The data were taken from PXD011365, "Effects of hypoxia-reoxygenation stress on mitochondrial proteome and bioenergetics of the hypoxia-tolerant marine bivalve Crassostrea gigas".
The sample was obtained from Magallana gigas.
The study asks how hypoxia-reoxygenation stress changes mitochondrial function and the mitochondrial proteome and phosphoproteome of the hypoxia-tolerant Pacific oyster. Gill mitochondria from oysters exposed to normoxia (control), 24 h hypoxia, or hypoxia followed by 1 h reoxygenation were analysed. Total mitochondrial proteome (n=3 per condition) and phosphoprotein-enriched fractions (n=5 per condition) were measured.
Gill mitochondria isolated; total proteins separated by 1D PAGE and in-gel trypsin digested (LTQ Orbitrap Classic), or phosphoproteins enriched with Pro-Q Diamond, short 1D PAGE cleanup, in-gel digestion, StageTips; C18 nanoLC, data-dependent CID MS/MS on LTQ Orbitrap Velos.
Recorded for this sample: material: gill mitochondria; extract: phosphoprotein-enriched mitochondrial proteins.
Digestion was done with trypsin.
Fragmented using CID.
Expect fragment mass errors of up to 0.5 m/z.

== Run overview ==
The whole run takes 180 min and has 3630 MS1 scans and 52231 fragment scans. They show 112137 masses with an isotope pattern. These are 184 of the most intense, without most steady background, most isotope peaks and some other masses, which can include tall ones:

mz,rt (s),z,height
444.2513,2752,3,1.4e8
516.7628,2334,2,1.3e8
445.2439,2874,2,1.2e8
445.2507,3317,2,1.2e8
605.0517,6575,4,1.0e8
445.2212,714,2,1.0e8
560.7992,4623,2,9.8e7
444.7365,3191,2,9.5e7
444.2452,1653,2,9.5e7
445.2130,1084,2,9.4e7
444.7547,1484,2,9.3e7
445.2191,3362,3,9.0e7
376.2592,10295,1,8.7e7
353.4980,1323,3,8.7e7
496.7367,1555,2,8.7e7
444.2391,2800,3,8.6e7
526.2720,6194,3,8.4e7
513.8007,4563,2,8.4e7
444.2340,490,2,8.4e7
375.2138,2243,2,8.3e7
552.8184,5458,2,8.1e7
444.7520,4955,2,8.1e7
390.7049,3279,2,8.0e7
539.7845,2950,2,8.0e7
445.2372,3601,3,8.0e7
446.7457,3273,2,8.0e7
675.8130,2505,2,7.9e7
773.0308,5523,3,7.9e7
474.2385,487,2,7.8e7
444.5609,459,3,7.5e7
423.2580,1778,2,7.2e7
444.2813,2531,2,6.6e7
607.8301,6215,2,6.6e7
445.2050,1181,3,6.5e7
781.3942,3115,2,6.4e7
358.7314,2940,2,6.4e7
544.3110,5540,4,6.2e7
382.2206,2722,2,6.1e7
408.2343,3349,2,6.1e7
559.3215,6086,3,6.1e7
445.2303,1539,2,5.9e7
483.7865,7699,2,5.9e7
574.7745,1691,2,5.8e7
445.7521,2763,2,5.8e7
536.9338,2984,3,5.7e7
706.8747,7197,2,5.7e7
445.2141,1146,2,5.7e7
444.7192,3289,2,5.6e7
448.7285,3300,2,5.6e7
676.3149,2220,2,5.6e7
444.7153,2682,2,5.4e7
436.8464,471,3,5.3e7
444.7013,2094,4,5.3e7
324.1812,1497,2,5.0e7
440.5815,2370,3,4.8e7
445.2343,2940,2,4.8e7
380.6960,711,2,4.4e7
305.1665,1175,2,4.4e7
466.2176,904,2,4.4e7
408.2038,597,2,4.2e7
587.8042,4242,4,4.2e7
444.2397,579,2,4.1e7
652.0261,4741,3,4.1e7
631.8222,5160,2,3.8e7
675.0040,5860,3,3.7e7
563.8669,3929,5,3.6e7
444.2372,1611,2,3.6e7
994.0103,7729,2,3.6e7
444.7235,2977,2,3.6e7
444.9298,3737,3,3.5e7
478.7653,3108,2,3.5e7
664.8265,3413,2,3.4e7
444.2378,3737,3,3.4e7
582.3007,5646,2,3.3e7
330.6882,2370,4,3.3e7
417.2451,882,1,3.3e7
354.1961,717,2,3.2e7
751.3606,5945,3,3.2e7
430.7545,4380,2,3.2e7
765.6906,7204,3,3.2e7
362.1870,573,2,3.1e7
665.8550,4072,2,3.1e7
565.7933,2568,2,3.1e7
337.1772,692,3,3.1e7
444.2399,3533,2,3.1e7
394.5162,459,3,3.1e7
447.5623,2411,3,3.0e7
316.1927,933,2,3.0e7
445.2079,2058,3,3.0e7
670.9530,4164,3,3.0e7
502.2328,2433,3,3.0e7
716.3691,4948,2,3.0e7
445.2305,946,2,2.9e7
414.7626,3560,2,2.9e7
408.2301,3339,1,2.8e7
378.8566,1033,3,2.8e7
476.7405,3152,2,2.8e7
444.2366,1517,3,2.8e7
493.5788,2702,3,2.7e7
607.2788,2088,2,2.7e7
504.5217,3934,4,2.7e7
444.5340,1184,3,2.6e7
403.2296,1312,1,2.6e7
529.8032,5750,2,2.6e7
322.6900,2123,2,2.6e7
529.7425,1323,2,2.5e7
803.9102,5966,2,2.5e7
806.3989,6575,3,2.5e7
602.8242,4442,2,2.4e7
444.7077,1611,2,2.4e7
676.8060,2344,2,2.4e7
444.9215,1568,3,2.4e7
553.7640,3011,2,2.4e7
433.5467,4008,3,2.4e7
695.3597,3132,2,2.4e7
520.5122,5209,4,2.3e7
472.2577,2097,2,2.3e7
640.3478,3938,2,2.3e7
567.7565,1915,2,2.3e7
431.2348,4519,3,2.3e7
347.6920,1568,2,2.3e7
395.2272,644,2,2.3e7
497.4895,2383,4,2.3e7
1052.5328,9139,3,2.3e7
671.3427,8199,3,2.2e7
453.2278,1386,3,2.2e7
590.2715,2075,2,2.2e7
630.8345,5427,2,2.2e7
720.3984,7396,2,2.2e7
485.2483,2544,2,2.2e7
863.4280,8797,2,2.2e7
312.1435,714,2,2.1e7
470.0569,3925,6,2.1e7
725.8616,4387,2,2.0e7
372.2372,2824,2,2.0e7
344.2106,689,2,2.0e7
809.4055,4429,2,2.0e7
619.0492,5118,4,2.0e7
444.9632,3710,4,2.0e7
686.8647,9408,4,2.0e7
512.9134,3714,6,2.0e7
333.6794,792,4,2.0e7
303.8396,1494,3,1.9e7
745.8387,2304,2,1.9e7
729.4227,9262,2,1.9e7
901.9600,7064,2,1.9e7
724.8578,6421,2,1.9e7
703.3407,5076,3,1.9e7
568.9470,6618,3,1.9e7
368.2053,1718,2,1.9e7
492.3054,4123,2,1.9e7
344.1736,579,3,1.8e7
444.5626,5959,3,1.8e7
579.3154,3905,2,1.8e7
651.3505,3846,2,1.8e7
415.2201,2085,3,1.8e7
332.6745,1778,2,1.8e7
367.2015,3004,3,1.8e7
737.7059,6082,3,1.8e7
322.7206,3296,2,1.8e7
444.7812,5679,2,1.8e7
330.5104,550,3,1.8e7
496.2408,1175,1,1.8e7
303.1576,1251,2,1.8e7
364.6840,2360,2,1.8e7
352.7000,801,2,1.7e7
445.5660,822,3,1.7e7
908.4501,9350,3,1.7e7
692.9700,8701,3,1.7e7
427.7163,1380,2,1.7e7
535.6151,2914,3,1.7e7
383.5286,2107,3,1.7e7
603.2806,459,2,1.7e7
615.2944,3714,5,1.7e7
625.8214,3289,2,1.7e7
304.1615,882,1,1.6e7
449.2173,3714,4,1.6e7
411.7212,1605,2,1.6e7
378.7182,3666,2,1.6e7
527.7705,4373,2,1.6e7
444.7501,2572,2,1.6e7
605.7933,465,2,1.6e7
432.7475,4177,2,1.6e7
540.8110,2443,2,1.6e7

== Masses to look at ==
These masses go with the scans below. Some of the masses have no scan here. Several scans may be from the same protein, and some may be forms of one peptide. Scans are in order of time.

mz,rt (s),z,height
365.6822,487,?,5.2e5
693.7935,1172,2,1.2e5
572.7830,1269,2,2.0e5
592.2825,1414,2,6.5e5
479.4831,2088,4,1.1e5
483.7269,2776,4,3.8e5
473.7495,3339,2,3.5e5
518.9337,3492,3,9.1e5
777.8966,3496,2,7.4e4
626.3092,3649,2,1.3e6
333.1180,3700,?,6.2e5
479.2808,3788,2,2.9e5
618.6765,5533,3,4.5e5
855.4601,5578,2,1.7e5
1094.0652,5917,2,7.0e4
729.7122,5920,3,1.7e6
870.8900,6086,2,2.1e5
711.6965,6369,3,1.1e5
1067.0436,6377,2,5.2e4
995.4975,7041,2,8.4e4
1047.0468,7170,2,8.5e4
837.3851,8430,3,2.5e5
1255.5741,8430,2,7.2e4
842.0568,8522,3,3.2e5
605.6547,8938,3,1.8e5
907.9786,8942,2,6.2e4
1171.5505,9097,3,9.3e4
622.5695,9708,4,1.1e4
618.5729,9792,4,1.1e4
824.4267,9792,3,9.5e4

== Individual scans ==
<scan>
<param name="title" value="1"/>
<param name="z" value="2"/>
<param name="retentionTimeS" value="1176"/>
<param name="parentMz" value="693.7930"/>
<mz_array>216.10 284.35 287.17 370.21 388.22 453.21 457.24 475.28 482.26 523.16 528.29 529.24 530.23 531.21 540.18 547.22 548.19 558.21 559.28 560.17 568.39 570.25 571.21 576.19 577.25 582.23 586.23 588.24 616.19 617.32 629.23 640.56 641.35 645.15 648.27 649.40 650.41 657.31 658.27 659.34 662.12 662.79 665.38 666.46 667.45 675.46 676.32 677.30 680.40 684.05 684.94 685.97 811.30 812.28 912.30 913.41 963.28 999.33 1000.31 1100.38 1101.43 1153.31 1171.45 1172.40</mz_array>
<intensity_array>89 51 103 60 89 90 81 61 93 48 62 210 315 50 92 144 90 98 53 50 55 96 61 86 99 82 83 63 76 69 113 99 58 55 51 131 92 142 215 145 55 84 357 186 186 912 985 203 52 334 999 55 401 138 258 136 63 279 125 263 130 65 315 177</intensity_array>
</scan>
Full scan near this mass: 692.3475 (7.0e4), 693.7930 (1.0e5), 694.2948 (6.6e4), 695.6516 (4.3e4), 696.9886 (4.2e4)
Rank 1: SQATSTNN[Deamidated]EYDR
Conf.: 70%
Lower-ranked matches: SQATSTN[Deamidated]NEYDR, 30%
Protein: Endoplasmic reticulum transmembrane protein (A0A8W8LTP7, Magallana gigas)
Annotated peaks for the leading candidate:
ion	m/z
y3 +YDR	453.21
y4 +E	582.23
y6 +NN[Deamidated]	811.30
y7 +T	912.30
y8 +S	999.33
y9 +T	1100.38
y10 +A	1171.45
y10++	586.23
b2 +SQ	216.10
b3 +A	287.17
b4 +T	388.22
b5 +S	475.28
b6 +T	576.19
y10-H2O	1153.31
b4-H2O	370.21
b5-H2O	457.24
b6-H2O	558.21
p-H2O++	684.94
y6 iso1	812.28
y7 iso1	913.41
y8 iso1	1000.31
y9 iso1	1101.43
y10 iso1	1172.40

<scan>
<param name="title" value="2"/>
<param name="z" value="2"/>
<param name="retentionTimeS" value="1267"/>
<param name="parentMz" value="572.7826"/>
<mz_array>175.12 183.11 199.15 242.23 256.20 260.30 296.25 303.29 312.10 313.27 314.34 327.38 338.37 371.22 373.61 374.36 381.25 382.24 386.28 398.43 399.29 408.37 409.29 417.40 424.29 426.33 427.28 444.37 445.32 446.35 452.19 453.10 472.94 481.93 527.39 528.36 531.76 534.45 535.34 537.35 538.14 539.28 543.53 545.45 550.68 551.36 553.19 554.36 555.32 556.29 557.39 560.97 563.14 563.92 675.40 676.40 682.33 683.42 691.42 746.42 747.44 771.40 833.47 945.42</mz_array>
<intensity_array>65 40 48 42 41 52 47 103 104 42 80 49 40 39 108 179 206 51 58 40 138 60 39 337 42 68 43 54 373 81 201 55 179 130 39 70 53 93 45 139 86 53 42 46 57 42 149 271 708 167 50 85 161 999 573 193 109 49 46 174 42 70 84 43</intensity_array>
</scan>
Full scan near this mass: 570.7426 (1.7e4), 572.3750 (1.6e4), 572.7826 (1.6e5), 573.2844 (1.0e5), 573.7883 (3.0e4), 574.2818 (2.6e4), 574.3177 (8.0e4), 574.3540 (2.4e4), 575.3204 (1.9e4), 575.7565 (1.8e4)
Rank 1: [Gln->pyro-Glu]-QAESATEAAKR
Conf.: 99%
Protein: Endoplasmic reticulum transmembrane protein (A0A8W8LTP7, Magallana gigas)
Annotated peaks:
ion	m/z
y1 +R	175.12
y2 +K	303.29
y3 +A	374.36
y4 +A	445.32
y6 +TE	675.40
y6++	338.37
y7 +A	746.42
y8 +S	833.47
y8++	417.40
y9++ +E	481.93
b2 +[Gln->pyro-Glu]-QA	183.11
b3 +E	312.10
b4 +S	399.29
b8	771.40
y9-NH3	945.42
y9-H2O++	472.94
b4-H2O	381.25
b5-H2O	452.19
b6-H2O	553.19
b7-H2O	682.33
a4	371.22
p-H2O++	563.92
y4 iso1	446.35
y6 iso1	676.40
y7 iso1	747.44

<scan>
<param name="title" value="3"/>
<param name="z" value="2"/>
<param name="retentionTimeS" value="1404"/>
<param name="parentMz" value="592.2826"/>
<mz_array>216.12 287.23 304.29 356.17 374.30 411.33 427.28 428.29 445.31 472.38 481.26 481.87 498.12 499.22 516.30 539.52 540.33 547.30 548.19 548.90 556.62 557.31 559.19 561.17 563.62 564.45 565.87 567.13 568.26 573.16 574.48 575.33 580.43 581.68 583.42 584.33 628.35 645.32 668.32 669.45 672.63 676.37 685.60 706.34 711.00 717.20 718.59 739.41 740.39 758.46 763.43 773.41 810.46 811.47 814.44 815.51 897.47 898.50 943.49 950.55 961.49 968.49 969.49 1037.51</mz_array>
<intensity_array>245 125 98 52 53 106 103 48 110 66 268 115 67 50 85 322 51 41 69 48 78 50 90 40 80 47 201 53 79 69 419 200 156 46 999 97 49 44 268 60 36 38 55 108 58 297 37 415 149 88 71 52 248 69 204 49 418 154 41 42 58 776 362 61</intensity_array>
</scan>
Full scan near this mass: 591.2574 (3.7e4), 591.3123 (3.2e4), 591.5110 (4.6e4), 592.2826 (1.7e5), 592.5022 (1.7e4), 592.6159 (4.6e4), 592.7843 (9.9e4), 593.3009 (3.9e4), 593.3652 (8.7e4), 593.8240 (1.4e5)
Rank 1: SQASAAEQYTK
Conf.: 99%
Protein: Enoyl-CoA hydratase domain-containing protein 3, mitochondrial (A0A8W8NKM3, Magallana gigas)
Annotated peaks:
ion	m/z
y3 +YTK	411.33
y4 +Q	539.52
y5 +E	668.32
y6 +A	739.41
y7 +A	810.46
y8 +S	897.47
y9 +A	968.49
y10++ +Q	548.90
b2 +SQ	216.12
b3 +A	287.23
b4 +S	374.30
b5 +A	445.31
b6 +A	516.30
b7 +E	645.32
b8 +Q	773.41
b10 +YT	1037.51
y9-H2O	950.55
b4-H2O	356.17
b5-H2O	427.28
b7-NH3	628.35
p-H2O++	583.42
y4 iso1	540.33
y5 iso1	669.45
y6 iso1	740.39
y7 iso1	811.47
y8 iso1	898.50
y9 iso1	969.49

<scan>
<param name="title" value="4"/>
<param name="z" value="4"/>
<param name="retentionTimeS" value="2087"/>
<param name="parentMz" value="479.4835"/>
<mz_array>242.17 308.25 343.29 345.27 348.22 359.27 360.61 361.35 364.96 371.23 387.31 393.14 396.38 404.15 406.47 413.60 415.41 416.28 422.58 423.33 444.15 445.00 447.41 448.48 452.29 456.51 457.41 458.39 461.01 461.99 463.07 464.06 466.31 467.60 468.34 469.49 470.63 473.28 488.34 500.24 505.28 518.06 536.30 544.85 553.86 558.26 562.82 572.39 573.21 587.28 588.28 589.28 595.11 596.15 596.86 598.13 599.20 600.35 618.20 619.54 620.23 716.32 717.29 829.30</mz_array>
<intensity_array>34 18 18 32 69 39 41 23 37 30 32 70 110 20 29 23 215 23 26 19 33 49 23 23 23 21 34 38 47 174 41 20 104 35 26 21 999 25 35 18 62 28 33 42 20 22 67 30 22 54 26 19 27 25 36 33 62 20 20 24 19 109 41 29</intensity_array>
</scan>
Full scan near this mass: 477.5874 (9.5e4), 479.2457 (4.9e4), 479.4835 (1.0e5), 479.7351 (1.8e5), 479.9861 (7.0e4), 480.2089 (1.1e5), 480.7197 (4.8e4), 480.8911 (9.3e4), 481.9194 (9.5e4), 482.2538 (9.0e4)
Rank 1: none found

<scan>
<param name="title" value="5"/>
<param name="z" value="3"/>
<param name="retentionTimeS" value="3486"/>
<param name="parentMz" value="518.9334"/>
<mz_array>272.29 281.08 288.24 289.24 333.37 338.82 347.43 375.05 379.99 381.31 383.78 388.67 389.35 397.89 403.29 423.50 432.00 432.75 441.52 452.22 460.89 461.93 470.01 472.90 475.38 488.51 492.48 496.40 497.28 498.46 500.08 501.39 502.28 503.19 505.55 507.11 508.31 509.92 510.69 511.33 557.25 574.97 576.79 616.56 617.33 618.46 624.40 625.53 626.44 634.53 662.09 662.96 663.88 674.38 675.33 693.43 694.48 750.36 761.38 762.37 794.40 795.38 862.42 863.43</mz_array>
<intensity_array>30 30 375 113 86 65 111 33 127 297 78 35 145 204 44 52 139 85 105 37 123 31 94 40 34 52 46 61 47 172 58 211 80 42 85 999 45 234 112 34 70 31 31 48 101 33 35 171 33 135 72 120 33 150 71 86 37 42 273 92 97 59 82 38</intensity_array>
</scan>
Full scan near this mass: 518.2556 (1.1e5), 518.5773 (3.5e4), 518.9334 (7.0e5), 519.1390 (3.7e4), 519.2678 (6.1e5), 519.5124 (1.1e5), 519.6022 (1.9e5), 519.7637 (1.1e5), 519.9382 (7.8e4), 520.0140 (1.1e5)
Rank 1: TLHNNLTSGVDDLR
Conf.: 99%
Protein: Enoyl-CoA hydratase domain-containing protein 3, mitochondrial (A0A8W8NKM3, Magallana gigas)
Annotated peaks:
ion	m/z
y2 +LR	288.24
y3 +D	403.29
y5 +VD	617.33
y6 +G	674.38
y7 +S	761.38
y7++	381.31
y8 +T	862.42
y8++	432.00
b6	693.43
b6++	347.43
b7 +T	794.40
b7++	397.89
b8++ +S	441.52
b9++ +G	470.01
b11++ +VD	576.79
b12++ +D	634.53
b9-H2O++	460.89
b12-H2O++	625.53
y5 iso1	618.46
b6 iso1	694.48
y7 iso1	762.37
b7 iso1	795.38

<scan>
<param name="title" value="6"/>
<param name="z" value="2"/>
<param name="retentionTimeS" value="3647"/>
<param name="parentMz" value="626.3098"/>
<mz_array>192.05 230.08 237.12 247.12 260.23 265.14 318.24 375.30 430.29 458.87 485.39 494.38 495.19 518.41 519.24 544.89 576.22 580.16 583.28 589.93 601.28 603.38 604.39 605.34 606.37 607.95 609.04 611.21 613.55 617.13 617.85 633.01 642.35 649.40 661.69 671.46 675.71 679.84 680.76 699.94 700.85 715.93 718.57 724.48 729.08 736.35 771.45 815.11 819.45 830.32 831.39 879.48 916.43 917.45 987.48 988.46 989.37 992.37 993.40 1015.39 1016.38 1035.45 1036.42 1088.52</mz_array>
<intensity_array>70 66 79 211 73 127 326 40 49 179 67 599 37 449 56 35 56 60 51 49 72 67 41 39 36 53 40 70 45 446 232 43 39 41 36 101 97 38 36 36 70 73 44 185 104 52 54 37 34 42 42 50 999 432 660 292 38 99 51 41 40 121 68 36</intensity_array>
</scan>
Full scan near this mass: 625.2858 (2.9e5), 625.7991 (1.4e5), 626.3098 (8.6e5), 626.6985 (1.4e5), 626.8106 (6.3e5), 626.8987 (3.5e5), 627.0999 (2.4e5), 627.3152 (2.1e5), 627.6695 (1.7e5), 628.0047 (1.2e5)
Rank 1: YTAPTDEVDLK
Conf.: 99%
Protein: Endoplasmic reticulum transmembrane protein (A0A8W8LTP7, Magallana gigas)
Annotated peaks:
ion	m/z
y2 +LK	260.23
y3 +D	375.30
y5 +EV	603.38
y7 +TD	819.45
y8 +P	916.43
y8++	458.87
y9 +A	987.48
y9++	494.38
y10 +T	1088.52
b2 +YT	265.14
b6	649.40
b9 +EVD	992.37
b2-H2O	247.12
b3-H2O	318.24
a2	237.12
p-H2O++	617.13
y8 iso1	917.45
y9 iso1	988.46
b9 iso1	993.40

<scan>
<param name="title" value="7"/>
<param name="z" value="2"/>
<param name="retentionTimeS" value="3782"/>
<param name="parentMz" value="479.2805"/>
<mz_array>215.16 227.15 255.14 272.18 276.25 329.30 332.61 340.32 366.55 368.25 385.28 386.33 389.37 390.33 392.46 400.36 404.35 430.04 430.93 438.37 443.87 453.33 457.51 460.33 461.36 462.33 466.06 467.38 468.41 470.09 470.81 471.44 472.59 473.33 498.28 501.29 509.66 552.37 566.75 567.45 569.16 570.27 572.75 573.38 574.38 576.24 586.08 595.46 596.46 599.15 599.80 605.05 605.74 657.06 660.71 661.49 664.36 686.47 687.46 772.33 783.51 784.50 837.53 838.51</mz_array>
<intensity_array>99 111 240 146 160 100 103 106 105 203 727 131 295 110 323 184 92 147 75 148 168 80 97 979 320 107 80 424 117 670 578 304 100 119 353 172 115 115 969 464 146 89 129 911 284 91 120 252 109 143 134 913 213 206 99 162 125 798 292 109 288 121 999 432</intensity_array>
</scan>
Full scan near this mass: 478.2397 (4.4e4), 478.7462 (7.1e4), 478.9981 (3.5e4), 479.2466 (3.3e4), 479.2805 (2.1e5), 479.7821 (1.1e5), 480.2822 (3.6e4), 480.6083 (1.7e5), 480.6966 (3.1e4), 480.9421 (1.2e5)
Rank 1: C[Propionamide]PILAITR
Conf.: 90%
Protein: Pyruvate kinase (A0A8W8NSF6, Magallana gigas)
Annotated peaks:
ion	m/z
y2 +TR	276.25
y3 +I	389.37
y4 +A	460.33
y5 +L	573.38
y6 +I	686.47
y7++ +P	392.46
b2 +C[Propionamide]P	272.18
b3 +I	385.28
b4 +L	498.28
y7 or b7	783.51
p-H2O++	470.09
b3 iso1	386.33
y3 iso1	390.33
y4 iso1	461.36
y5 iso1	574.38
y6 iso1	687.46

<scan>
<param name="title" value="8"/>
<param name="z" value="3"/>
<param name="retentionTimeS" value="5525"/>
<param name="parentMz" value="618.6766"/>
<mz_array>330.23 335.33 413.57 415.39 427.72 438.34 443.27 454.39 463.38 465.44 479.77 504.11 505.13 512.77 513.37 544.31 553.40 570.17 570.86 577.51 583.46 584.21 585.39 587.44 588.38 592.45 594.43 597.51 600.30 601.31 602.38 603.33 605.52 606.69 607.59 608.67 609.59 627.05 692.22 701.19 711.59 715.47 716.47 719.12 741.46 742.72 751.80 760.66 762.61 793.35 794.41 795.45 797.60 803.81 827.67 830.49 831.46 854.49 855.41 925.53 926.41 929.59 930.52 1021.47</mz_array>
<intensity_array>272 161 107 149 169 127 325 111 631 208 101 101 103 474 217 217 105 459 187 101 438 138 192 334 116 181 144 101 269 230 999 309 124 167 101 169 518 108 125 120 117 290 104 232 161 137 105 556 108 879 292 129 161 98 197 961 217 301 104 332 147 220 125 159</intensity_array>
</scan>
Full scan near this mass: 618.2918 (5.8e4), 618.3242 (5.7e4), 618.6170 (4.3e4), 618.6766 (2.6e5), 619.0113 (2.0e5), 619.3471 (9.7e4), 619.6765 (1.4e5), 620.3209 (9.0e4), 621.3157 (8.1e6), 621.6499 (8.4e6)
Rank 1: K[Methyl]GC[Carbamidomethyl]NLPGIAVDLPAVSTK
Conf.: 80%
Lower-ranked matches: other, 20%
Protein: Pyruvate kinase (A0A8W8NSF6, Magallana gigas), if the peptide is right
Annotated peaks:
ion	m/z
y3 +STK	335.33
y6 +PAV	602.38
y7 +L	715.47
y8 +D	830.49
y9 +V	929.59
y9++	465.44
b5	587.44
b7 +PG	741.46
b8++ +I	427.72
b9 +A	925.53
b9++	463.38
b10++ +V	512.77
b12++ +DL	627.05
b15++ +PAV	760.66
y6-NH3	585.39
b9-H2O++	454.39
b8 or b17++	854.49
b5 iso1	588.38
y6 iso1	603.33
y7 iso1	716.47
y8 iso1	831.46
b9 iso1	926.41
y9 iso1	930.52

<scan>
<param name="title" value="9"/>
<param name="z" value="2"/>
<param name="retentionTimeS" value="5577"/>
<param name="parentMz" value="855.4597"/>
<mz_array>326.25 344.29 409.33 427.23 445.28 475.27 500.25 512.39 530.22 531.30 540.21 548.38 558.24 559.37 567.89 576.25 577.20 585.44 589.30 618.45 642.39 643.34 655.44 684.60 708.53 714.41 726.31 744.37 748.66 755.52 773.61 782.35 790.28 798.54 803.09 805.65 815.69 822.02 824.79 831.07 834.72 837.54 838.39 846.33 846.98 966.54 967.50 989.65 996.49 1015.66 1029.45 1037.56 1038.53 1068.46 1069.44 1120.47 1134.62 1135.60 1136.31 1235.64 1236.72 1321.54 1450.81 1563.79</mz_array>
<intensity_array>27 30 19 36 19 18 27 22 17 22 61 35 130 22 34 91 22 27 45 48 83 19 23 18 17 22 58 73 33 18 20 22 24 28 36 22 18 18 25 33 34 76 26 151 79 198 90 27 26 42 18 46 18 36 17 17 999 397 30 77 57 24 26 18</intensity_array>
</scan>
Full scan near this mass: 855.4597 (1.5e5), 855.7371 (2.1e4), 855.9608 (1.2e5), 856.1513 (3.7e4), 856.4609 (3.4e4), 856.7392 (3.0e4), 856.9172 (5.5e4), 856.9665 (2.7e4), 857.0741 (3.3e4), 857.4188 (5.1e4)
Rank 1: LTEMTPAPNLGPVEIK
Conf.: 99%
Protein: Epidermal growth factor receptor substrate 15-like 1 (A0A8W8NHN6, Magallana gigas)
Annotated peaks:
ion	m/z
y5	585.44
y6 +G	642.39
y7 +L	755.52
y9 +PN	966.54
y10 +A	1037.56
y11 +P	1134.62
y11++	567.89
y12 +T	1235.64
y12++	618.45
b3 +LTE	344.29
b5 +MT	576.25
b7 +PA	744.37
b10 +PNL	1068.46
b13 +GPV	1321.54
b14 +E	1450.81
b15 +I	1563.79
b3-H2O	326.25
b5-H2O	558.24
b7-H2O	726.31
a5	548.38
p-H2O++	846.33
b5-H2O iso1	559.37
b5 iso1	577.20
y6 iso1	643.34
y9 iso1	967.50
y10 iso1	1038.53
b10 iso1	1069.44
y11 iso1	1135.60
y12 iso1	1236.72

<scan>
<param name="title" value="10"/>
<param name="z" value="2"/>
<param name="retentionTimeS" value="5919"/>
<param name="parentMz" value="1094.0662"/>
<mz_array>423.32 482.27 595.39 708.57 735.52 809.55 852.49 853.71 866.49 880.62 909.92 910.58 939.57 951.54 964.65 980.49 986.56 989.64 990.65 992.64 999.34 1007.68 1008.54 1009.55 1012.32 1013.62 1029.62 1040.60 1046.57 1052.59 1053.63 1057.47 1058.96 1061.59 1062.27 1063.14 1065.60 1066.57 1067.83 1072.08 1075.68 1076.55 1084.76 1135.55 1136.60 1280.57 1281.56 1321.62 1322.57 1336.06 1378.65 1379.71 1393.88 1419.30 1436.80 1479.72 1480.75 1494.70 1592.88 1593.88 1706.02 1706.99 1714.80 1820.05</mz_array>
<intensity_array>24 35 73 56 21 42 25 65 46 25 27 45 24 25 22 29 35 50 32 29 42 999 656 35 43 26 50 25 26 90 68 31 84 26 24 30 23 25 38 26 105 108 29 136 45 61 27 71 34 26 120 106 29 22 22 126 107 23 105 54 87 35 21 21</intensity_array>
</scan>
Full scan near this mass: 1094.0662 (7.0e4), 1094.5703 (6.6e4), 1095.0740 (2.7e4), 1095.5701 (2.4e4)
Rank 1: GDPVIIITGWKPGSGSTNTMR
Conf.: 99%
Protein: Pyruvate kinase (A0A8W8NSF6, Magallana gigas)
Annotated peaks:
ion	m/z
y9	910.58
y10 +P	1007.68
y11 +K	1135.55
y12 +W	1321.62
y13 +G	1378.65
y14 +T	1479.72
y15 +I	1592.88
y16 +I	1706.02
y20++	1065.60
b5	482.27
b6 +I	595.39
b7 +I	708.57
b8 +T	809.55
b9 +G	866.49
b10 +W	1052.59
a14	1393.88
y10 iso1	1008.54
b10 iso1	1053.63
y11 iso1	1136.60
y12 iso1	1322.57
y13 iso1	1379.71
y14 iso1	1480.75
y15 iso1	1593.88
y16 iso1	1706.99

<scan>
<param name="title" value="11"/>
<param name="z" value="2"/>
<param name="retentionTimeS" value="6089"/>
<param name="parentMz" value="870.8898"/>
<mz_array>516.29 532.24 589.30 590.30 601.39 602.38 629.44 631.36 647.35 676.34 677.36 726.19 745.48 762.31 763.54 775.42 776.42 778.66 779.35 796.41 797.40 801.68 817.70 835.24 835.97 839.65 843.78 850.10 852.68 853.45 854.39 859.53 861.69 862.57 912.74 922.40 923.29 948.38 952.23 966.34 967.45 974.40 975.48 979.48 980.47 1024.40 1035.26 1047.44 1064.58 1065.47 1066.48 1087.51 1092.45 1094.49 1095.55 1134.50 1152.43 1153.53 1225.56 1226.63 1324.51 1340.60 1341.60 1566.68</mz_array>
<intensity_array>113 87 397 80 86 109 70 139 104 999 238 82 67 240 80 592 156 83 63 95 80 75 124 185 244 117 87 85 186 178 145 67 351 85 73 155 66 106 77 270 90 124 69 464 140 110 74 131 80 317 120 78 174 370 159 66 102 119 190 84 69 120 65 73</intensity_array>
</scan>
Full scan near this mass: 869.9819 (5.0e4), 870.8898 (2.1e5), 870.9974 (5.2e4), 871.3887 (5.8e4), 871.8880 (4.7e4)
Rank 1: IADTDMDGFVSGDEIR
Conf.: 99%
Protein: Epidermal growth factor receptor substrate 15-like 1 (A0A8W8NHN6, Magallana gigas)
Annotated peaks:
ion	m/z
y4	532.24
y5 +G	589.30
y6 +S	676.34
y7 +V	775.42
y8 +F	922.40
y9 +G	979.48
y10 +D	1094.49
y11 +M	1225.56
y12 +D	1340.60
b5	516.29
b6 +M	647.35
b7 +D	762.31
b9 +GF	966.34
b10 +V	1065.47
b11 +S	1152.43
b13 +GD	1324.51
b15 +EI	1566.68
b6-H2O	629.44
b9-H2O	948.38
b10-H2O	1047.44
b11-H2O	1134.50
p-H2O++	861.69
y5 iso1	590.30
y6 iso1	677.36
y7 iso1	776.42
y8 iso1	923.29
b9 iso1	967.45
y9 iso1	980.47
b10 iso1	1066.48
y10 iso1	1095.55
y11 iso1	1226.63
y12 iso1	1341.60

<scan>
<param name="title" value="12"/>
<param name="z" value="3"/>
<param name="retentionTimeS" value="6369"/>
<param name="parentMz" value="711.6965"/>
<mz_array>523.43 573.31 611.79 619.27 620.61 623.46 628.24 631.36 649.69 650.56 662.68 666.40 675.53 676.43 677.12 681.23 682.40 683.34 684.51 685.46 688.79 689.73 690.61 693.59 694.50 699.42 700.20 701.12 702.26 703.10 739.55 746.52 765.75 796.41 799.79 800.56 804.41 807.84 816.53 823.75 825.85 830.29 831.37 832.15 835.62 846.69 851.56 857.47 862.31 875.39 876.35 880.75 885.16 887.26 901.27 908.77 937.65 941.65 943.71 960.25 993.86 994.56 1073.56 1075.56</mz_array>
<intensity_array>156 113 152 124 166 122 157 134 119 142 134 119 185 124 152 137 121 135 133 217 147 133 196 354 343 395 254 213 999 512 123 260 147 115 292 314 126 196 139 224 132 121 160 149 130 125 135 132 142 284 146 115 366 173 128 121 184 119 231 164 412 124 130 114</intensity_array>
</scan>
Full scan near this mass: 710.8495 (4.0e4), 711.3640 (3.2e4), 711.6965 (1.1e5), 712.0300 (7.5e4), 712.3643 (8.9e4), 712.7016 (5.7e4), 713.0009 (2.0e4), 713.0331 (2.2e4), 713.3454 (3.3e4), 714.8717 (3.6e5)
Rank 1: LTSAVMVENLSLEDGQEGIK
Conf.: 90%
Protein: Enoyl-CoA hydratase domain-containing protein 3, mitochondrial (A0A8W8NKM3, Magallana gigas)
Annotated peaks:
ion	m/z
y6	631.36
y7 +D	746.52
y8 +E	875.39
y10 +SL	1075.56
y18++	960.25
b7	702.26
b11++	573.31
b18++	937.65
b19++ +I	993.86
b8 or y15++	831.37
b7 iso1	703.10
y8 iso1	876.35

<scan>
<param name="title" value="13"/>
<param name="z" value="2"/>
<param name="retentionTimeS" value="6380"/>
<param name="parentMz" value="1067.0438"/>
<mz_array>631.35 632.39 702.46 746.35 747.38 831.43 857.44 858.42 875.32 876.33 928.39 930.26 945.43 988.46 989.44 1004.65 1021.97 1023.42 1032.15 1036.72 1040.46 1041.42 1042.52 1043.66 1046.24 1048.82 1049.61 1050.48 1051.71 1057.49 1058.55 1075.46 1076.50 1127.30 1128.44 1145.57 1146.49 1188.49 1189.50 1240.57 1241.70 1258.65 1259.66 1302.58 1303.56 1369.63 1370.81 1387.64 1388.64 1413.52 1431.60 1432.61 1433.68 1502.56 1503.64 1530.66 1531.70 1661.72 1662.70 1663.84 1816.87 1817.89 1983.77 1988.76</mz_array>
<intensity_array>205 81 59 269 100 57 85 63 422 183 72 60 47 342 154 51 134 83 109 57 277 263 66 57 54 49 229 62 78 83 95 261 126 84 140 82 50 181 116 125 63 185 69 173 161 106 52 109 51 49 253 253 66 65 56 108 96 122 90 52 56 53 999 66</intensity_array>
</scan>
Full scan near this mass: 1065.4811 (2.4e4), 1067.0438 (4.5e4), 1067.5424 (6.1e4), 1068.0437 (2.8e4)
The same neutral mass as scan 12, at another charge and at about the same time. Recurring here: that scan's b7, y6, y7, y8 and y10.
Rank 1: LTSAVMVENLSLEDGQEGIK
Conf.: 99%
Protein: Enoyl-CoA hydratase domain-containing protein 3, mitochondrial (A0A8W8NKM3, Magallana gigas)
Annotated peaks:
ion	m/z
y6	631.35
y7 +D	746.35
y8 +E	875.32
y9 +L	988.46
y10 +S	1075.46
y11 +L	1188.49
y12 +N	1302.58
y13 +E	1431.60
y14 +V	1530.66
y15 +M	1661.72
b7	702.46
b9 +EN	945.43
b11 +LS	1145.57
b12 +L	1258.65
b13 +E	1387.64
b14 +D	1502.56
b17 +GQE	1816.87
y10-H2O	1057.49
y13-H2O	1413.52
b9-NH3	928.39
b10-H2O	1040.46
b11-NH3	1128.44
b12-H2O	1240.57
b13-H2O	1369.63
y6 iso1	632.39
y7 iso1	747.38
y8 iso1	876.33
y9 iso1	989.44
y10 iso1	1076.50
b11 iso1	1146.49
y11 iso1	1189.50
b12 iso1	1259.66
y12 iso1	1303.56
b13-H2O iso1	1370.81
b13 iso1	1388.64
y13 iso1	1432.61
b14 iso1	1503.64
y14 iso1	1531.70
y15 iso1	1662.70
b17 iso1	1817.89

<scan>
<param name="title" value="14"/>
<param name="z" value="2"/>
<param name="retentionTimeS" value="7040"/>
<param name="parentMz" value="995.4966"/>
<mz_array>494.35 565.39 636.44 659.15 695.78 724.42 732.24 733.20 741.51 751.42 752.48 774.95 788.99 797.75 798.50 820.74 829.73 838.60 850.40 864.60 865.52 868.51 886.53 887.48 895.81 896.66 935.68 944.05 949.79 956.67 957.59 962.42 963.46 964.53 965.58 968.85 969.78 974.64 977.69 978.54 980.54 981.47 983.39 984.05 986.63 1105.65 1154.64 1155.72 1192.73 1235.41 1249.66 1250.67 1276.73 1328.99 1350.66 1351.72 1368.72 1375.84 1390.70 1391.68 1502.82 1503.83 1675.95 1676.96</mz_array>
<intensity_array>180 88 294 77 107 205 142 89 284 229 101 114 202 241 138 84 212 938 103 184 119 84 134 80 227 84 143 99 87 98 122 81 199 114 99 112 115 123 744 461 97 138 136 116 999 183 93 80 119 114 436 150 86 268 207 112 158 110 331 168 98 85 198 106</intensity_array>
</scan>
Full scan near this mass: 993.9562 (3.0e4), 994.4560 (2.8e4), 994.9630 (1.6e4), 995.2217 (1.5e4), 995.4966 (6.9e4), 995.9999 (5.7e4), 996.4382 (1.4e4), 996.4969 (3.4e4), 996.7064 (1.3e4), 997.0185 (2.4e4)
Rank 1: QADPNNTGSIGALDAASFLK
Conf.: 99%
Protein: Epidermal growth factor receptor substrate 15-like 1 (A0A8W8NHN6, Magallana gigas)
Annotated peaks:
ion	m/z
y4	494.35
y5 +A	565.39
y6 +A	636.44
y7 +D	751.42
y8 +L	864.60
y9 +A	935.68
y11 +IG	1105.65
y12 +S	1192.73
y13 +G	1249.66
y14 +T	1350.66
y17 +PNN	1675.95
y17++	838.60
b7	741.51
y10-H2O	974.64
b7-NH3	724.42
b9-NH3	868.51
b10-H2O	980.54
b10-NH3	981.47
p-H2O++	986.63
y7 iso1	752.48
y8 iso1	865.52
y13 iso1	1250.67
y14 iso1	1351.72
y17 iso1	1676.96

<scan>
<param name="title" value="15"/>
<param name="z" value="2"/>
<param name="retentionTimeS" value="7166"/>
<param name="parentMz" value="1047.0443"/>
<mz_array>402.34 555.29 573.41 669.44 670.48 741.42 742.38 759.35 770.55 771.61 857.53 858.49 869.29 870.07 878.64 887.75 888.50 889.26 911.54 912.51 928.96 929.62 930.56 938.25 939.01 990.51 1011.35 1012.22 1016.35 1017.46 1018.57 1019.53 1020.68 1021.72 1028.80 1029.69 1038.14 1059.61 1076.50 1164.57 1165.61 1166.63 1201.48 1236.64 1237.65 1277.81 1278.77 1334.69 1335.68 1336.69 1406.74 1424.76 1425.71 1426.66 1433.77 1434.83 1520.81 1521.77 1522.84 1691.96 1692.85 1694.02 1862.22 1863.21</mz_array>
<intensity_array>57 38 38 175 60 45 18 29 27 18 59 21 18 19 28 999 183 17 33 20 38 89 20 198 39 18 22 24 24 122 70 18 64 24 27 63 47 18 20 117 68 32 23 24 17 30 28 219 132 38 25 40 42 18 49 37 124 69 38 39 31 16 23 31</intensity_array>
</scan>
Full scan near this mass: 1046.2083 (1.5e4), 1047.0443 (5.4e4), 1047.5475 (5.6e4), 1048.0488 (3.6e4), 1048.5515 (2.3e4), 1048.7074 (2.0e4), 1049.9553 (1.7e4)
Rank 1: FATPGVSVGLFC[Carbamidomethyl]STPAVAVGR
Conf.: 99%
Protein: Enoyl-CoA hydratase domain-containing protein 3, mitochondrial (A0A8W8NKM3, Magallana gigas)
Annotated peaks:
ion	m/z
y4	402.34
y7 +PAV	669.44
y8 +T	770.55
y9 +S	857.53
y10 +C[Carbamidomethyl]	1017.46
y11 +F	1164.57
y12 +L	1277.81
y13 +G	1334.69
y14 +V	1433.77
y15 +S	1520.81
y18++ +PGV	887.75
y19++ +T	938.25
b6	573.41
b8 +SV	759.35
b10 +GL	929.62
b11 +F	1076.50
b12 +C[Carbamidomethyl]	1236.64
b14 +ST	1424.76
b15 +P	1521.77
b17 +AV	1691.96
b6-H2O	555.29
b8-H2O	741.42
b10-H2O	911.54
b14-H2O	1406.74
p-H2O++	1038.14
y7 iso1	670.48
y9 iso1	858.49
b10-H2O iso1	912.51
b10 iso1	930.56
y10 iso1	1018.57
y11 iso1	1165.61
b12 iso1	1237.65
y12 iso1	1278.77
y13 iso1	1335.68
b14 iso1	1425.71
y14 iso1	1434.83
b15 iso1	1522.84
b17 iso1	1692.85

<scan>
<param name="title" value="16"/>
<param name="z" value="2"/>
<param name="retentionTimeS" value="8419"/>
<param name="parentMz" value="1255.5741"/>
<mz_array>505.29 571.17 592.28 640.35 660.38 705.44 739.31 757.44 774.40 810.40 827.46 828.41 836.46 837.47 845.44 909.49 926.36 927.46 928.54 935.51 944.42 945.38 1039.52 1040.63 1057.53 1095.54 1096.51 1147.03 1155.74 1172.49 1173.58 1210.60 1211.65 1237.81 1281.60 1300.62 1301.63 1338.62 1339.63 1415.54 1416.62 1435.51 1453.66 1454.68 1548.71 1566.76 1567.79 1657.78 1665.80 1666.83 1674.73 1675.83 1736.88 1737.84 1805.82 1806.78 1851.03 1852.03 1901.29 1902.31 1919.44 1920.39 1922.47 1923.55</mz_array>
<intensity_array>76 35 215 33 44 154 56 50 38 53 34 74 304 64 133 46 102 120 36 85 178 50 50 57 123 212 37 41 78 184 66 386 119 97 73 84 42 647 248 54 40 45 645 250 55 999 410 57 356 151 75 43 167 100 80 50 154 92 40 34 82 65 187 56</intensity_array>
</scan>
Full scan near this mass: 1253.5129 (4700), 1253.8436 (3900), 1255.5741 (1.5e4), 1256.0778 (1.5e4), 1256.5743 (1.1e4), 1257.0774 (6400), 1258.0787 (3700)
Rank 1: AESSDVANAVLDGADC[Carbamidomethyl]VMLSGETAK
Conf.: 99%
Protein: Pyruvate kinase (A0A8W8NSF6, Magallana gigas)
Annotated peaks:
ion	m/z
y5	505.29
y6 +S	592.28
y7 +L	705.44
y8 +M	836.46
y9 +V	935.51
y10 +C[Carbamidomethyl]	1095.54
y11 +D	1210.60
y12 +A	1281.60
y13 +G	1338.62
y14 +D	1453.66
y15 +L	1566.76
y16 +V	1665.80
y17 +A	1736.88
y18 +N	1851.03
b7	660.38
b8 +N	774.40
b9 +A	845.44
b10 +V	944.42
b11 +L	1057.53
b12 +D	1172.49
b14 +GA	1300.62
b15 +D	1415.54
b17 +C[Carbamidomethyl]V	1674.73
b18 +M	1805.82
y15-H2O	1548.71
b6-H2O	571.17
b8-NH3	757.44
b9-H2O	827.46
b9-NH3	828.41
b10-H2O	926.36
b10-NH3	927.46
b11-H2O	1039.52
b11-NH3	1040.63
b17-NH3	1657.78
y8 iso1	837.47
b10-NH3 iso1	928.54
b10 iso1	945.38
y10 iso1	1096.51
b12 iso1	1173.58
y11 iso1	1211.65
b14 iso1	1301.63
y13 iso1	1339.63
b15 iso1	1416.62
y14 iso1	1454.68
y15 iso1	1567.79
y16 iso1	1666.83
b17 iso1	1675.83
y17 iso1	1737.84
b18 iso1	1806.78
y18 iso1	1852.03

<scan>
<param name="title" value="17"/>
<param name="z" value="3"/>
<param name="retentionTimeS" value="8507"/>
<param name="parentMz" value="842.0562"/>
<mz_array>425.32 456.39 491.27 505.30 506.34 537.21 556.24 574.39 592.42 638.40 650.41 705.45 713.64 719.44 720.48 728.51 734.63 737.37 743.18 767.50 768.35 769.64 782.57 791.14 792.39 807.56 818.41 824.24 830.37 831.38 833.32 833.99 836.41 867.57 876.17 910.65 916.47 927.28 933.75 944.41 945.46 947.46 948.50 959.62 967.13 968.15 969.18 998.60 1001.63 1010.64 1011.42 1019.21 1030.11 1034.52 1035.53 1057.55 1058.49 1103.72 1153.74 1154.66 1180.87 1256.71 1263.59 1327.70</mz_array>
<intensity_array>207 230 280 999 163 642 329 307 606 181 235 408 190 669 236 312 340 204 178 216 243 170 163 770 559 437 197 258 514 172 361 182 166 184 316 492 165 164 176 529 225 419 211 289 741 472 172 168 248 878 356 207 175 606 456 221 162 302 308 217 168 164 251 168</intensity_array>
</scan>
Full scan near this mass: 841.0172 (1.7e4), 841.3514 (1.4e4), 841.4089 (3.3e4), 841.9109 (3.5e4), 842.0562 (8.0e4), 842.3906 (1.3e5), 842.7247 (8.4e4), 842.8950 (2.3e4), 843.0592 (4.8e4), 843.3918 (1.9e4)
Rank 1: AESSDVANAVLDGADC[Propionamide]VMLSGETAK
Conf.: 35%
Lower-ranked matches: other, 65%
Protein: Pyruvate kinase (A0A8W8NSF6, Magallana gigas), if the peptide is right
Annotated peaks:
ion	m/z
y5	505.30
y6 +S	592.42
y7 +L	705.45
y8 +M	836.41
y14++	734.63
y15++ +L	791.14
y17++ +AV	876.17
b10	944.41
b11 +L	1057.55
b18++	910.65
b19++ +L	967.13
b20++ +S	1010.64
b22++ +GE	1103.72
y8-H2O	818.41
y19-H2O++	959.62
b20-H2O++	1001.63
b21-H2O++	1030.11
a10	916.47
y5 iso1	506.34
b10 iso1	945.46
b11 iso1	1058.49

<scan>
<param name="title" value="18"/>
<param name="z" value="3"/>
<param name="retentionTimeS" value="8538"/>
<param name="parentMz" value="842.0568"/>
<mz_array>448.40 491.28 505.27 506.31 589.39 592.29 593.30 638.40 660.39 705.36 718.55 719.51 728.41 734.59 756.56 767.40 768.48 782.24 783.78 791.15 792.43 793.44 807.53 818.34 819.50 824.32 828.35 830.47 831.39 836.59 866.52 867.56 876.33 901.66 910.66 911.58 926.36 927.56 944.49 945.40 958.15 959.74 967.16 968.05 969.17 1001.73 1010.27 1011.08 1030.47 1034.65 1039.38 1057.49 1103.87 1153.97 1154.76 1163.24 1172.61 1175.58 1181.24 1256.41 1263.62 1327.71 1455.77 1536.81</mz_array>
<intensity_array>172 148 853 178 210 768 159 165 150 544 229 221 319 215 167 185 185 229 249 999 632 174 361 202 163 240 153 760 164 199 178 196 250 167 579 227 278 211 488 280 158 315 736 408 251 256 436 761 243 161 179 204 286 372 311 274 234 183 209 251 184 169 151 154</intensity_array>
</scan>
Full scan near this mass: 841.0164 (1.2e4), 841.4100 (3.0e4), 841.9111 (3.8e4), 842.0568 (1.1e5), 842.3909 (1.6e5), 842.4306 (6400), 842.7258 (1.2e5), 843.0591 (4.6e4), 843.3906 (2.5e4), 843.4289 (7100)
Rank 1: AESSDVANAVLDGADC[Propionamide]VMLSGETAK
Conf.: 35%
Lower-ranked matches: other, 65%
Protein: Pyruvate kinase (A0A8W8NSF6, Magallana gigas), if the peptide is right
Annotated peaks:
ion	m/z
y4	448.40
y5 +G	505.27
y6 +S	592.29
y7 +L	705.36
y14++	734.59
y15++ +L	791.15
y17++ +AV	876.33
b6	589.39
b7 +A	660.39
b10 +NAV	944.49
b11 +L	1057.49
b12 +D	1172.61
b18++	910.66
b19++ +L	967.16
b20++ +S	1010.27
b22++ +GE	1103.87
b23++ +T	1153.97
y8-H2O	818.34
b9-NH3	828.35
b10-H2O	926.36
b18-H2O++	901.66
b19-H2O++	958.15
b20-H2O++	1001.73
b21++ or b11-H2O	1039.38
y5 iso1	506.31
y6 iso1	593.30
b10 iso1	945.40

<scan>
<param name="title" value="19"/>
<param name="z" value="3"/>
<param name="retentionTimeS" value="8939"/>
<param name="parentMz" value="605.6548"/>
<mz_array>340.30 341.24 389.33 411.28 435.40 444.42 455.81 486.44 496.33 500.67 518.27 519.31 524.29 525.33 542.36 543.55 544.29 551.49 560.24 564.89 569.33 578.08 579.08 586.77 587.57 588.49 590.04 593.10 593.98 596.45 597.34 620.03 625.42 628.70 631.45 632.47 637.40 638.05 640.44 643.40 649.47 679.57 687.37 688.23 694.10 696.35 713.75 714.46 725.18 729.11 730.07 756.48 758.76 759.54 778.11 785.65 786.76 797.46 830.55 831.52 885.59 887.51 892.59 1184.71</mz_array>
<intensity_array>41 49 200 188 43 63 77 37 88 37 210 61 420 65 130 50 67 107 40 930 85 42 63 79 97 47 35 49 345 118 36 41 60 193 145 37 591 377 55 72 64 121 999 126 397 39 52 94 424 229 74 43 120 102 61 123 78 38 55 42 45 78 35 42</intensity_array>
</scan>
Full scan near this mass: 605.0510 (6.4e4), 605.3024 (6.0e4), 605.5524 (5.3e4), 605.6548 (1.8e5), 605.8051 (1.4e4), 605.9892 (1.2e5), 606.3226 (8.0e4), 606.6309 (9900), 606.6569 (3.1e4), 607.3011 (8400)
Rank 1: ELDAITATLQQLENQK
Conf.: 99%
Protein: Epidermal growth factor receptor substrate 15-like 1 (A0A8W8NHN6, Magallana gigas)
Annotated peaks:
ion	m/z
y3 +NQK	389.33
y4 +E	518.27
y5 +L	631.45
y7 +QQ	887.51
y7++	444.42
y9++ +TL	551.49
y11++ +TA	637.40
y12++ +I	694.10
b5	542.36
b6 +T	643.40
b7 +A	714.46
b11	1184.71
b12++ +L	649.47
b3-H2O	340.30
b4-H2O	411.28
b5-H2O	524.29
b6-H2O	625.42
b8-H2O	797.46
b9-H2O++	455.81
b12-H2O++	640.44
y4 iso1	519.31
b5-H2O iso1	525.33
b5 iso1	543.55
y5 iso1	632.47

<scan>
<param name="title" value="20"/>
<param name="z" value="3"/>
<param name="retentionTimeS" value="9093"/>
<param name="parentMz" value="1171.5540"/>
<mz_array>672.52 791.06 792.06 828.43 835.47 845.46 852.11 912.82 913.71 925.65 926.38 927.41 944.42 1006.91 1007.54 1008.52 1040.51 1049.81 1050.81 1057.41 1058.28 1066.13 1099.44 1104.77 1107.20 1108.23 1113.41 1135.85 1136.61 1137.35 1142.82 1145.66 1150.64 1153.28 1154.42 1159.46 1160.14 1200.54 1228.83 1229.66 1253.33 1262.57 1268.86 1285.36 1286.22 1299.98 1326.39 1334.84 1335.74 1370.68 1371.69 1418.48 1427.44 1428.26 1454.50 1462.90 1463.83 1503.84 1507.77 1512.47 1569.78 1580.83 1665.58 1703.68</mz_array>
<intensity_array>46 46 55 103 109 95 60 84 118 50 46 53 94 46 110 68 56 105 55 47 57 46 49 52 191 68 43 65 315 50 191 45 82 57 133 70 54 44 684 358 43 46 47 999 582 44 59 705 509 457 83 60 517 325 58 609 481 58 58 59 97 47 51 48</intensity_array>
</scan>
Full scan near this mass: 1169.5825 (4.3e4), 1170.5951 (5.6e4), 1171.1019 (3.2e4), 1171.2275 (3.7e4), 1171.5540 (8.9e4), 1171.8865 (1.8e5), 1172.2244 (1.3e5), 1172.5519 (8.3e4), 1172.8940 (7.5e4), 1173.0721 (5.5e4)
Rank 1: AESSDVANAVLDGADC[Propionamide]VMLSGETAKGDYPLESVK
Conf.: 35%
Lower-ranked matches: other, 65%
Protein: Pyruvate kinase (A0A8W8NSF6, Magallana gigas), if the peptide is right
Annotated peaks:
ion	m/z
y6	672.52
y7 +Y	835.47
y9 +GD	1007.54
y15	1580.83
y15++	791.06
y17++ +ML	912.82
y19++ +C[Propionamide]V	1049.81
y20++ +D	1107.20
y21++ +A	1142.82
y23++ +DG	1228.83
y24++ +L	1285.36
y25++ +V	1334.84
y27++ +NA	1427.44
y28++ +A	1462.90
y29++ +V	1512.47
y30++ +D	1569.78
b9	845.46
b10 +V	944.42
b11 +L	1057.41
b9-NH3	828.43
b10-H2O	926.38
b10-NH3	927.41
b23++ or b12-H2O	1154.42
y9 iso1	1008.52

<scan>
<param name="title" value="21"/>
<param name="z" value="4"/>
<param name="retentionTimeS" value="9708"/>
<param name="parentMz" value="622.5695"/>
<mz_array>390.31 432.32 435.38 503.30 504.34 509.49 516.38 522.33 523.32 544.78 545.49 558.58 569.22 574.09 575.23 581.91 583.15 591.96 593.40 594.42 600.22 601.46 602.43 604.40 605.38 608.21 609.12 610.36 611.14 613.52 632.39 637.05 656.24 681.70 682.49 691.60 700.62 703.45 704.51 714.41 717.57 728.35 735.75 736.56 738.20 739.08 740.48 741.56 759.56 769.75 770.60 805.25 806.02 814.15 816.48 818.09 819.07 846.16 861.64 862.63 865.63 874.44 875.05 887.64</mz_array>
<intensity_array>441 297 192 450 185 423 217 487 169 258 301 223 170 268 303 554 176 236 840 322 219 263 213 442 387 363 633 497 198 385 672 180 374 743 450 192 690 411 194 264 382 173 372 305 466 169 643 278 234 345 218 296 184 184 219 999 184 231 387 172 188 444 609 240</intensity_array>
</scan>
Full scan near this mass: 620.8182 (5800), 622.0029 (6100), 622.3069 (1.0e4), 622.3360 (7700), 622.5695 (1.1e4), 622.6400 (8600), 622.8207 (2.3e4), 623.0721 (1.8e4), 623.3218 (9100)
Rank 1: DKEDLLFGVAQGVDM[Oxidation]IFASFIR
Conf.: 99%
Protein: Pyruvate kinase (A0A8W8NSF6, Magallana gigas)
Annotated peaks:
ion	m/z
y3 +FIR	435.38
y4 +S	522.33
y5 +A	593.40
y6 +F	740.48
y9++ +DM[Oxidation]I	558.58
y12++ +QGV	700.62
y15++ +GVA	814.15
y16++ +F	887.64
b5	601.46
b6 +L	714.41
b9++ +FGV	509.49
b11++ +AQ	609.12
b15++	818.09
b16++ +I	874.44
y4 iso1	523.32
y5 iso1	594.42
y6 iso1	741.56

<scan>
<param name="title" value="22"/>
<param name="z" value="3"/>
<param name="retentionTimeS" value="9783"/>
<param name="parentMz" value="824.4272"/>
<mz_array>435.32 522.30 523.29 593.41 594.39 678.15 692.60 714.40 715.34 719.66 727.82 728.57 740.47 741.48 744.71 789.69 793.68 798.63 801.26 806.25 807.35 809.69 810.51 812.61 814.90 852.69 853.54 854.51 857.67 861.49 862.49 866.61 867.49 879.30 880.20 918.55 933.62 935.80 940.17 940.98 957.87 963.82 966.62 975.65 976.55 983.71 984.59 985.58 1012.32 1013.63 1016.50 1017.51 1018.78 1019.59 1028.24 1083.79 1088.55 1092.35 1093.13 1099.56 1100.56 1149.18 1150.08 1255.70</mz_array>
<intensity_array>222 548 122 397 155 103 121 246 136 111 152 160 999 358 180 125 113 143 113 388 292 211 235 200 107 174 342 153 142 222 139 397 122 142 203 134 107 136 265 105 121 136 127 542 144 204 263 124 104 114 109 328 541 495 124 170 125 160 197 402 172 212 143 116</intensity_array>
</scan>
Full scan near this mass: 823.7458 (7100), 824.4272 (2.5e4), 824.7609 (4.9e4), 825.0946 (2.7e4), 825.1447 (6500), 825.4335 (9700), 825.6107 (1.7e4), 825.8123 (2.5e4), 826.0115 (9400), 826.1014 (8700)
Compared with scan 21, this peptide measures about 15.99 Da lighter. Shared peaks include that scan's b6, y3, y4, y5 and y6. Moved by the same mass, divided by the ion's charge: that scan's b16++ to 866.61, y12++ to 692.60, y15++ to 806.25.
Rank 1: DKEDLLFGVAQGVDMIFASFIR
Conf.: 99%
Protein: Pyruvate kinase (A0A8W8NSF6, Magallana gigas)
Annotated peaks:
ion	m/z
y3 +FIR	435.32
y4 +S	522.30
y5 +A	593.41
y6 +F	740.47
y7 +I	853.54
y8 +M	984.59
y9 +D	1099.56
y11 +GV	1255.70
y12++ +Q	692.60
y13++ +A	727.82
y15++ +GV	806.25
b6	714.40
b7 +F	861.49
b8 +G	918.55
b9 +V	1017.51
b10 +A	1088.55
b14++	744.71
b16++ +MI	866.61
b17++ +F	940.17
b18++ +A	975.65
b19++ +S	1018.78
b21++ +FI	1149.18
b16-H2O++	857.67
b18-H2O++ or y8-H2O	966.62
y4 iso1	523.29
y5 iso1	594.39
b6 iso1	715.34
y6 iso1	741.48
y7 iso1	854.51
b7 iso1	862.49
y8 iso1	985.58
y9 iso1	1100.56

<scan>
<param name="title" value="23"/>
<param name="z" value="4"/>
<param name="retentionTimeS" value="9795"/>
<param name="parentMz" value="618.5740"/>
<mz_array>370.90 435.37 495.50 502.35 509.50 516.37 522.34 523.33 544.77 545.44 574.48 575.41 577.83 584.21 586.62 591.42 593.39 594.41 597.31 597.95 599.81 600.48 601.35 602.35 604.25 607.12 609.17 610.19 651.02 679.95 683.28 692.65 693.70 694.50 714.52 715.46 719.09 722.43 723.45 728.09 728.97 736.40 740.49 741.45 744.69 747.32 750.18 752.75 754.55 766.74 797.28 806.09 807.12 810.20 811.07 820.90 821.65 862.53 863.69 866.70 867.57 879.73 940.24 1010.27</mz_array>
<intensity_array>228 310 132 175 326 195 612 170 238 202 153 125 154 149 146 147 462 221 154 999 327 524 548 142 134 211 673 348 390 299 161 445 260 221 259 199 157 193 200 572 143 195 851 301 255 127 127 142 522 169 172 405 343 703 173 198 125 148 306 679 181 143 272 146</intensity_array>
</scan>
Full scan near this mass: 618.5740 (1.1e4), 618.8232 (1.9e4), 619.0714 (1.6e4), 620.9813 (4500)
The same neutral mass as scan 22, in a different charge state and at about the same time. Shared peaks include scan 22's b17++, y3, y4, y5, y6, y12++, y13++ and y15++.
Rank 1: DKEDLLFGVAQGVDMIFASFIR
Conf.: 99%
Protein: Pyruvate kinase (A0A8W8NSF6, Magallana gigas)
Annotated peaks:
ion	m/z
y3 +FIR	435.37
y4 +S	522.34
y5 +A	593.39
y6 +F	740.49
y6++	370.90
y12++	692.65
y13++ +A	728.09
y15++ +GV	806.09
y16++ +F	879.73
b5	601.35
b6 +L	714.52
b9++ +FGV	509.50
b11++ +AQ	609.17
b14++ +GVD	744.69
b15++ +M	810.20
b16++ +I	866.70
b17++ +F	940.24
y6-H2O	722.43
y6-NH3	723.45
y4 iso1	523.33
y5 iso1	594.41
b5 iso1	602.35
y6 iso1	741.45

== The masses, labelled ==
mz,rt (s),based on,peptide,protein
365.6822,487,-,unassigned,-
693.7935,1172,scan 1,SQATSTNN[Deamidated]EYDR (site uncertain),Endoplasmic reticulum transmembrane protein (A0A8W8LTP7)
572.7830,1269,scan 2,[Gln->pyro-Glu]-QAESATEAAKR,Endoplasmic reticulum transmembrane protein (A0A8W8LTP7)
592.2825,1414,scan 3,SQASAAEQYTK,"Enoyl-CoA hydratase domain-containing protein 3, mitochondrial (A0A8W8NKM3)"
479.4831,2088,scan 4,unassigned,-
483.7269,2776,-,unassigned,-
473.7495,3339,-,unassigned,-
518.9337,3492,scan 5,TLHNNLTSGVDDLR,"Enoyl-CoA hydratase domain-containing protein 3, mitochondrial (A0A8W8NKM3)"
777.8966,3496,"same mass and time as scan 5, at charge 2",TLHNNLTSGVDDLR,"Enoyl-CoA hydratase domain-containing protein 3, mitochondrial (A0A8W8NKM3)"
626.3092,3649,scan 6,YTAPTDEVDLK,Endoplasmic reticulum transmembrane protein (A0A8W8LTP7)
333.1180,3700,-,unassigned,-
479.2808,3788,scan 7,C[Propionamide]PILAITR,Pyruvate kinase (A0A8W8NSF6)
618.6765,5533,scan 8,K[Methyl]GC[Carbamidomethyl]NLPGIAVDLPAVSTK (uncertain),"Pyruvate kinase (A0A8W8NSF6), if the peptide is right"
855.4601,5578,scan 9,LTEMTPAPNLGPVEIK,Epidermal growth factor receptor substrate 15-like 1 (A0A8W8NHN6)
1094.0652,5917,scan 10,GDPVIIITGWKPGSGSTNTMR,Pyruvate kinase (A0A8W8NSF6)
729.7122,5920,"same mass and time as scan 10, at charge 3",GDPVIIITGWKPGSGSTNTMR,Pyruvate kinase (A0A8W8NSF6)
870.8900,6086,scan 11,IADTDMDGFVSGDEIR,Epidermal growth factor receptor substrate 15-like 1 (A0A8W8NHN6)
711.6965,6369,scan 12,LTSAVMVENLSLEDGQEGIK,"Enoyl-CoA hydratase domain-containing protein 3, mitochondrial (A0A8W8NKM3)"
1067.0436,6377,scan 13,LTSAVMVENLSLEDGQEGIK,"Enoyl-CoA hydratase domain-containing protein 3, mitochondrial (A0A8W8NKM3)"
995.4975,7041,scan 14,QADPNNTGSIGALDAASFLK,Epidermal growth factor receptor substrate 15-like 1 (A0A8W8NHN6)
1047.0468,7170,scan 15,FATPGVSVGLFC[Carbamidomethyl]STPAVAVGR,"Enoyl-CoA hydratase domain-containing protein 3, mitochondrial (A0A8W8NKM3)"
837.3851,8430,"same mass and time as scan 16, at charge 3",AESSDVANAVLDGADC[Carbamidomethyl]VMLSGETAK,Pyruvate kinase (A0A8W8NSF6)
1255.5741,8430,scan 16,AESSDVANAVLDGADC[Carbamidomethyl]VMLSGETAK,Pyruvate kinase (A0A8W8NSF6)
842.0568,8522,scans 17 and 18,AESSDVANAVLDGADC[Propionamide]VMLSGETAK (only a guess),"Pyruvate kinase (A0A8W8NSF6), if the peptide is right"
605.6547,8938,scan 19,ELDAITATLQQLENQK,Epidermal growth factor receptor substrate 15-like 1 (A0A8W8NHN6)
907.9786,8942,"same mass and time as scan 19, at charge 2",ELDAITATLQQLENQK,Epidermal growth factor receptor substrate 15-like 1 (A0A8W8NHN6)
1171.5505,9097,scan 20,AESSDVANAVLDGADC[Propionamide]VMLSGETAKGDYPLESVK (only a guess),"Pyruvate kinase (A0A8W8NSF6), if the peptide is right"
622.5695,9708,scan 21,DKEDLLFGVAQGVDM[Oxidation]IFASFIR,Pyruvate kinase (A0A8W8NSF6)
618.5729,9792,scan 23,DKEDLLFGVAQGVDMIFASFIR,Pyruvate kinase (A0A8W8NSF6)
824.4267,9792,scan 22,DKEDLLFGVAQGVDMIFASFIR,Pyruvate kinase (A0A8W8NSF6)

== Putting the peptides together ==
- Scans 1, 2 and 6: 3 peptides of Endoplasmic reticulum transmembrane protein (A0A8W8LTP7, Magallana gigas). These scans cover residues 82-92, 148-158 and 214-225 of its 246 residues.
- Scans 3, 5, 12, 13 and 15: 4 peptides of Enoyl-CoA hydratase domain-containing protein 3, mitochondrial (A0A8W8NKM3, Magallana gigas). These scans cover residues 29-39, 68-81, 161-181 and 258-277 of its 295 residues.
- Scans 7, 10, 16, 21, 22 and 23: 4 peptides of Pyruvate kinase (A0A8W8NSF6, Magallana gigas). These scans cover residues 376-397, 494-518, 599-606 and 657-677 of its 732 residues. Scans 8, 17, 18 and 20 may belong here too.
- Scans 9, 11, 14 and 19: 4 peptides of Epidermal growth factor receptor substrate 15-like 1 (A0A8W8NHN6, Magallana gigas). These scans cover residues 24-43, 93-108, 265-280 and 417-432 of its 805 residues.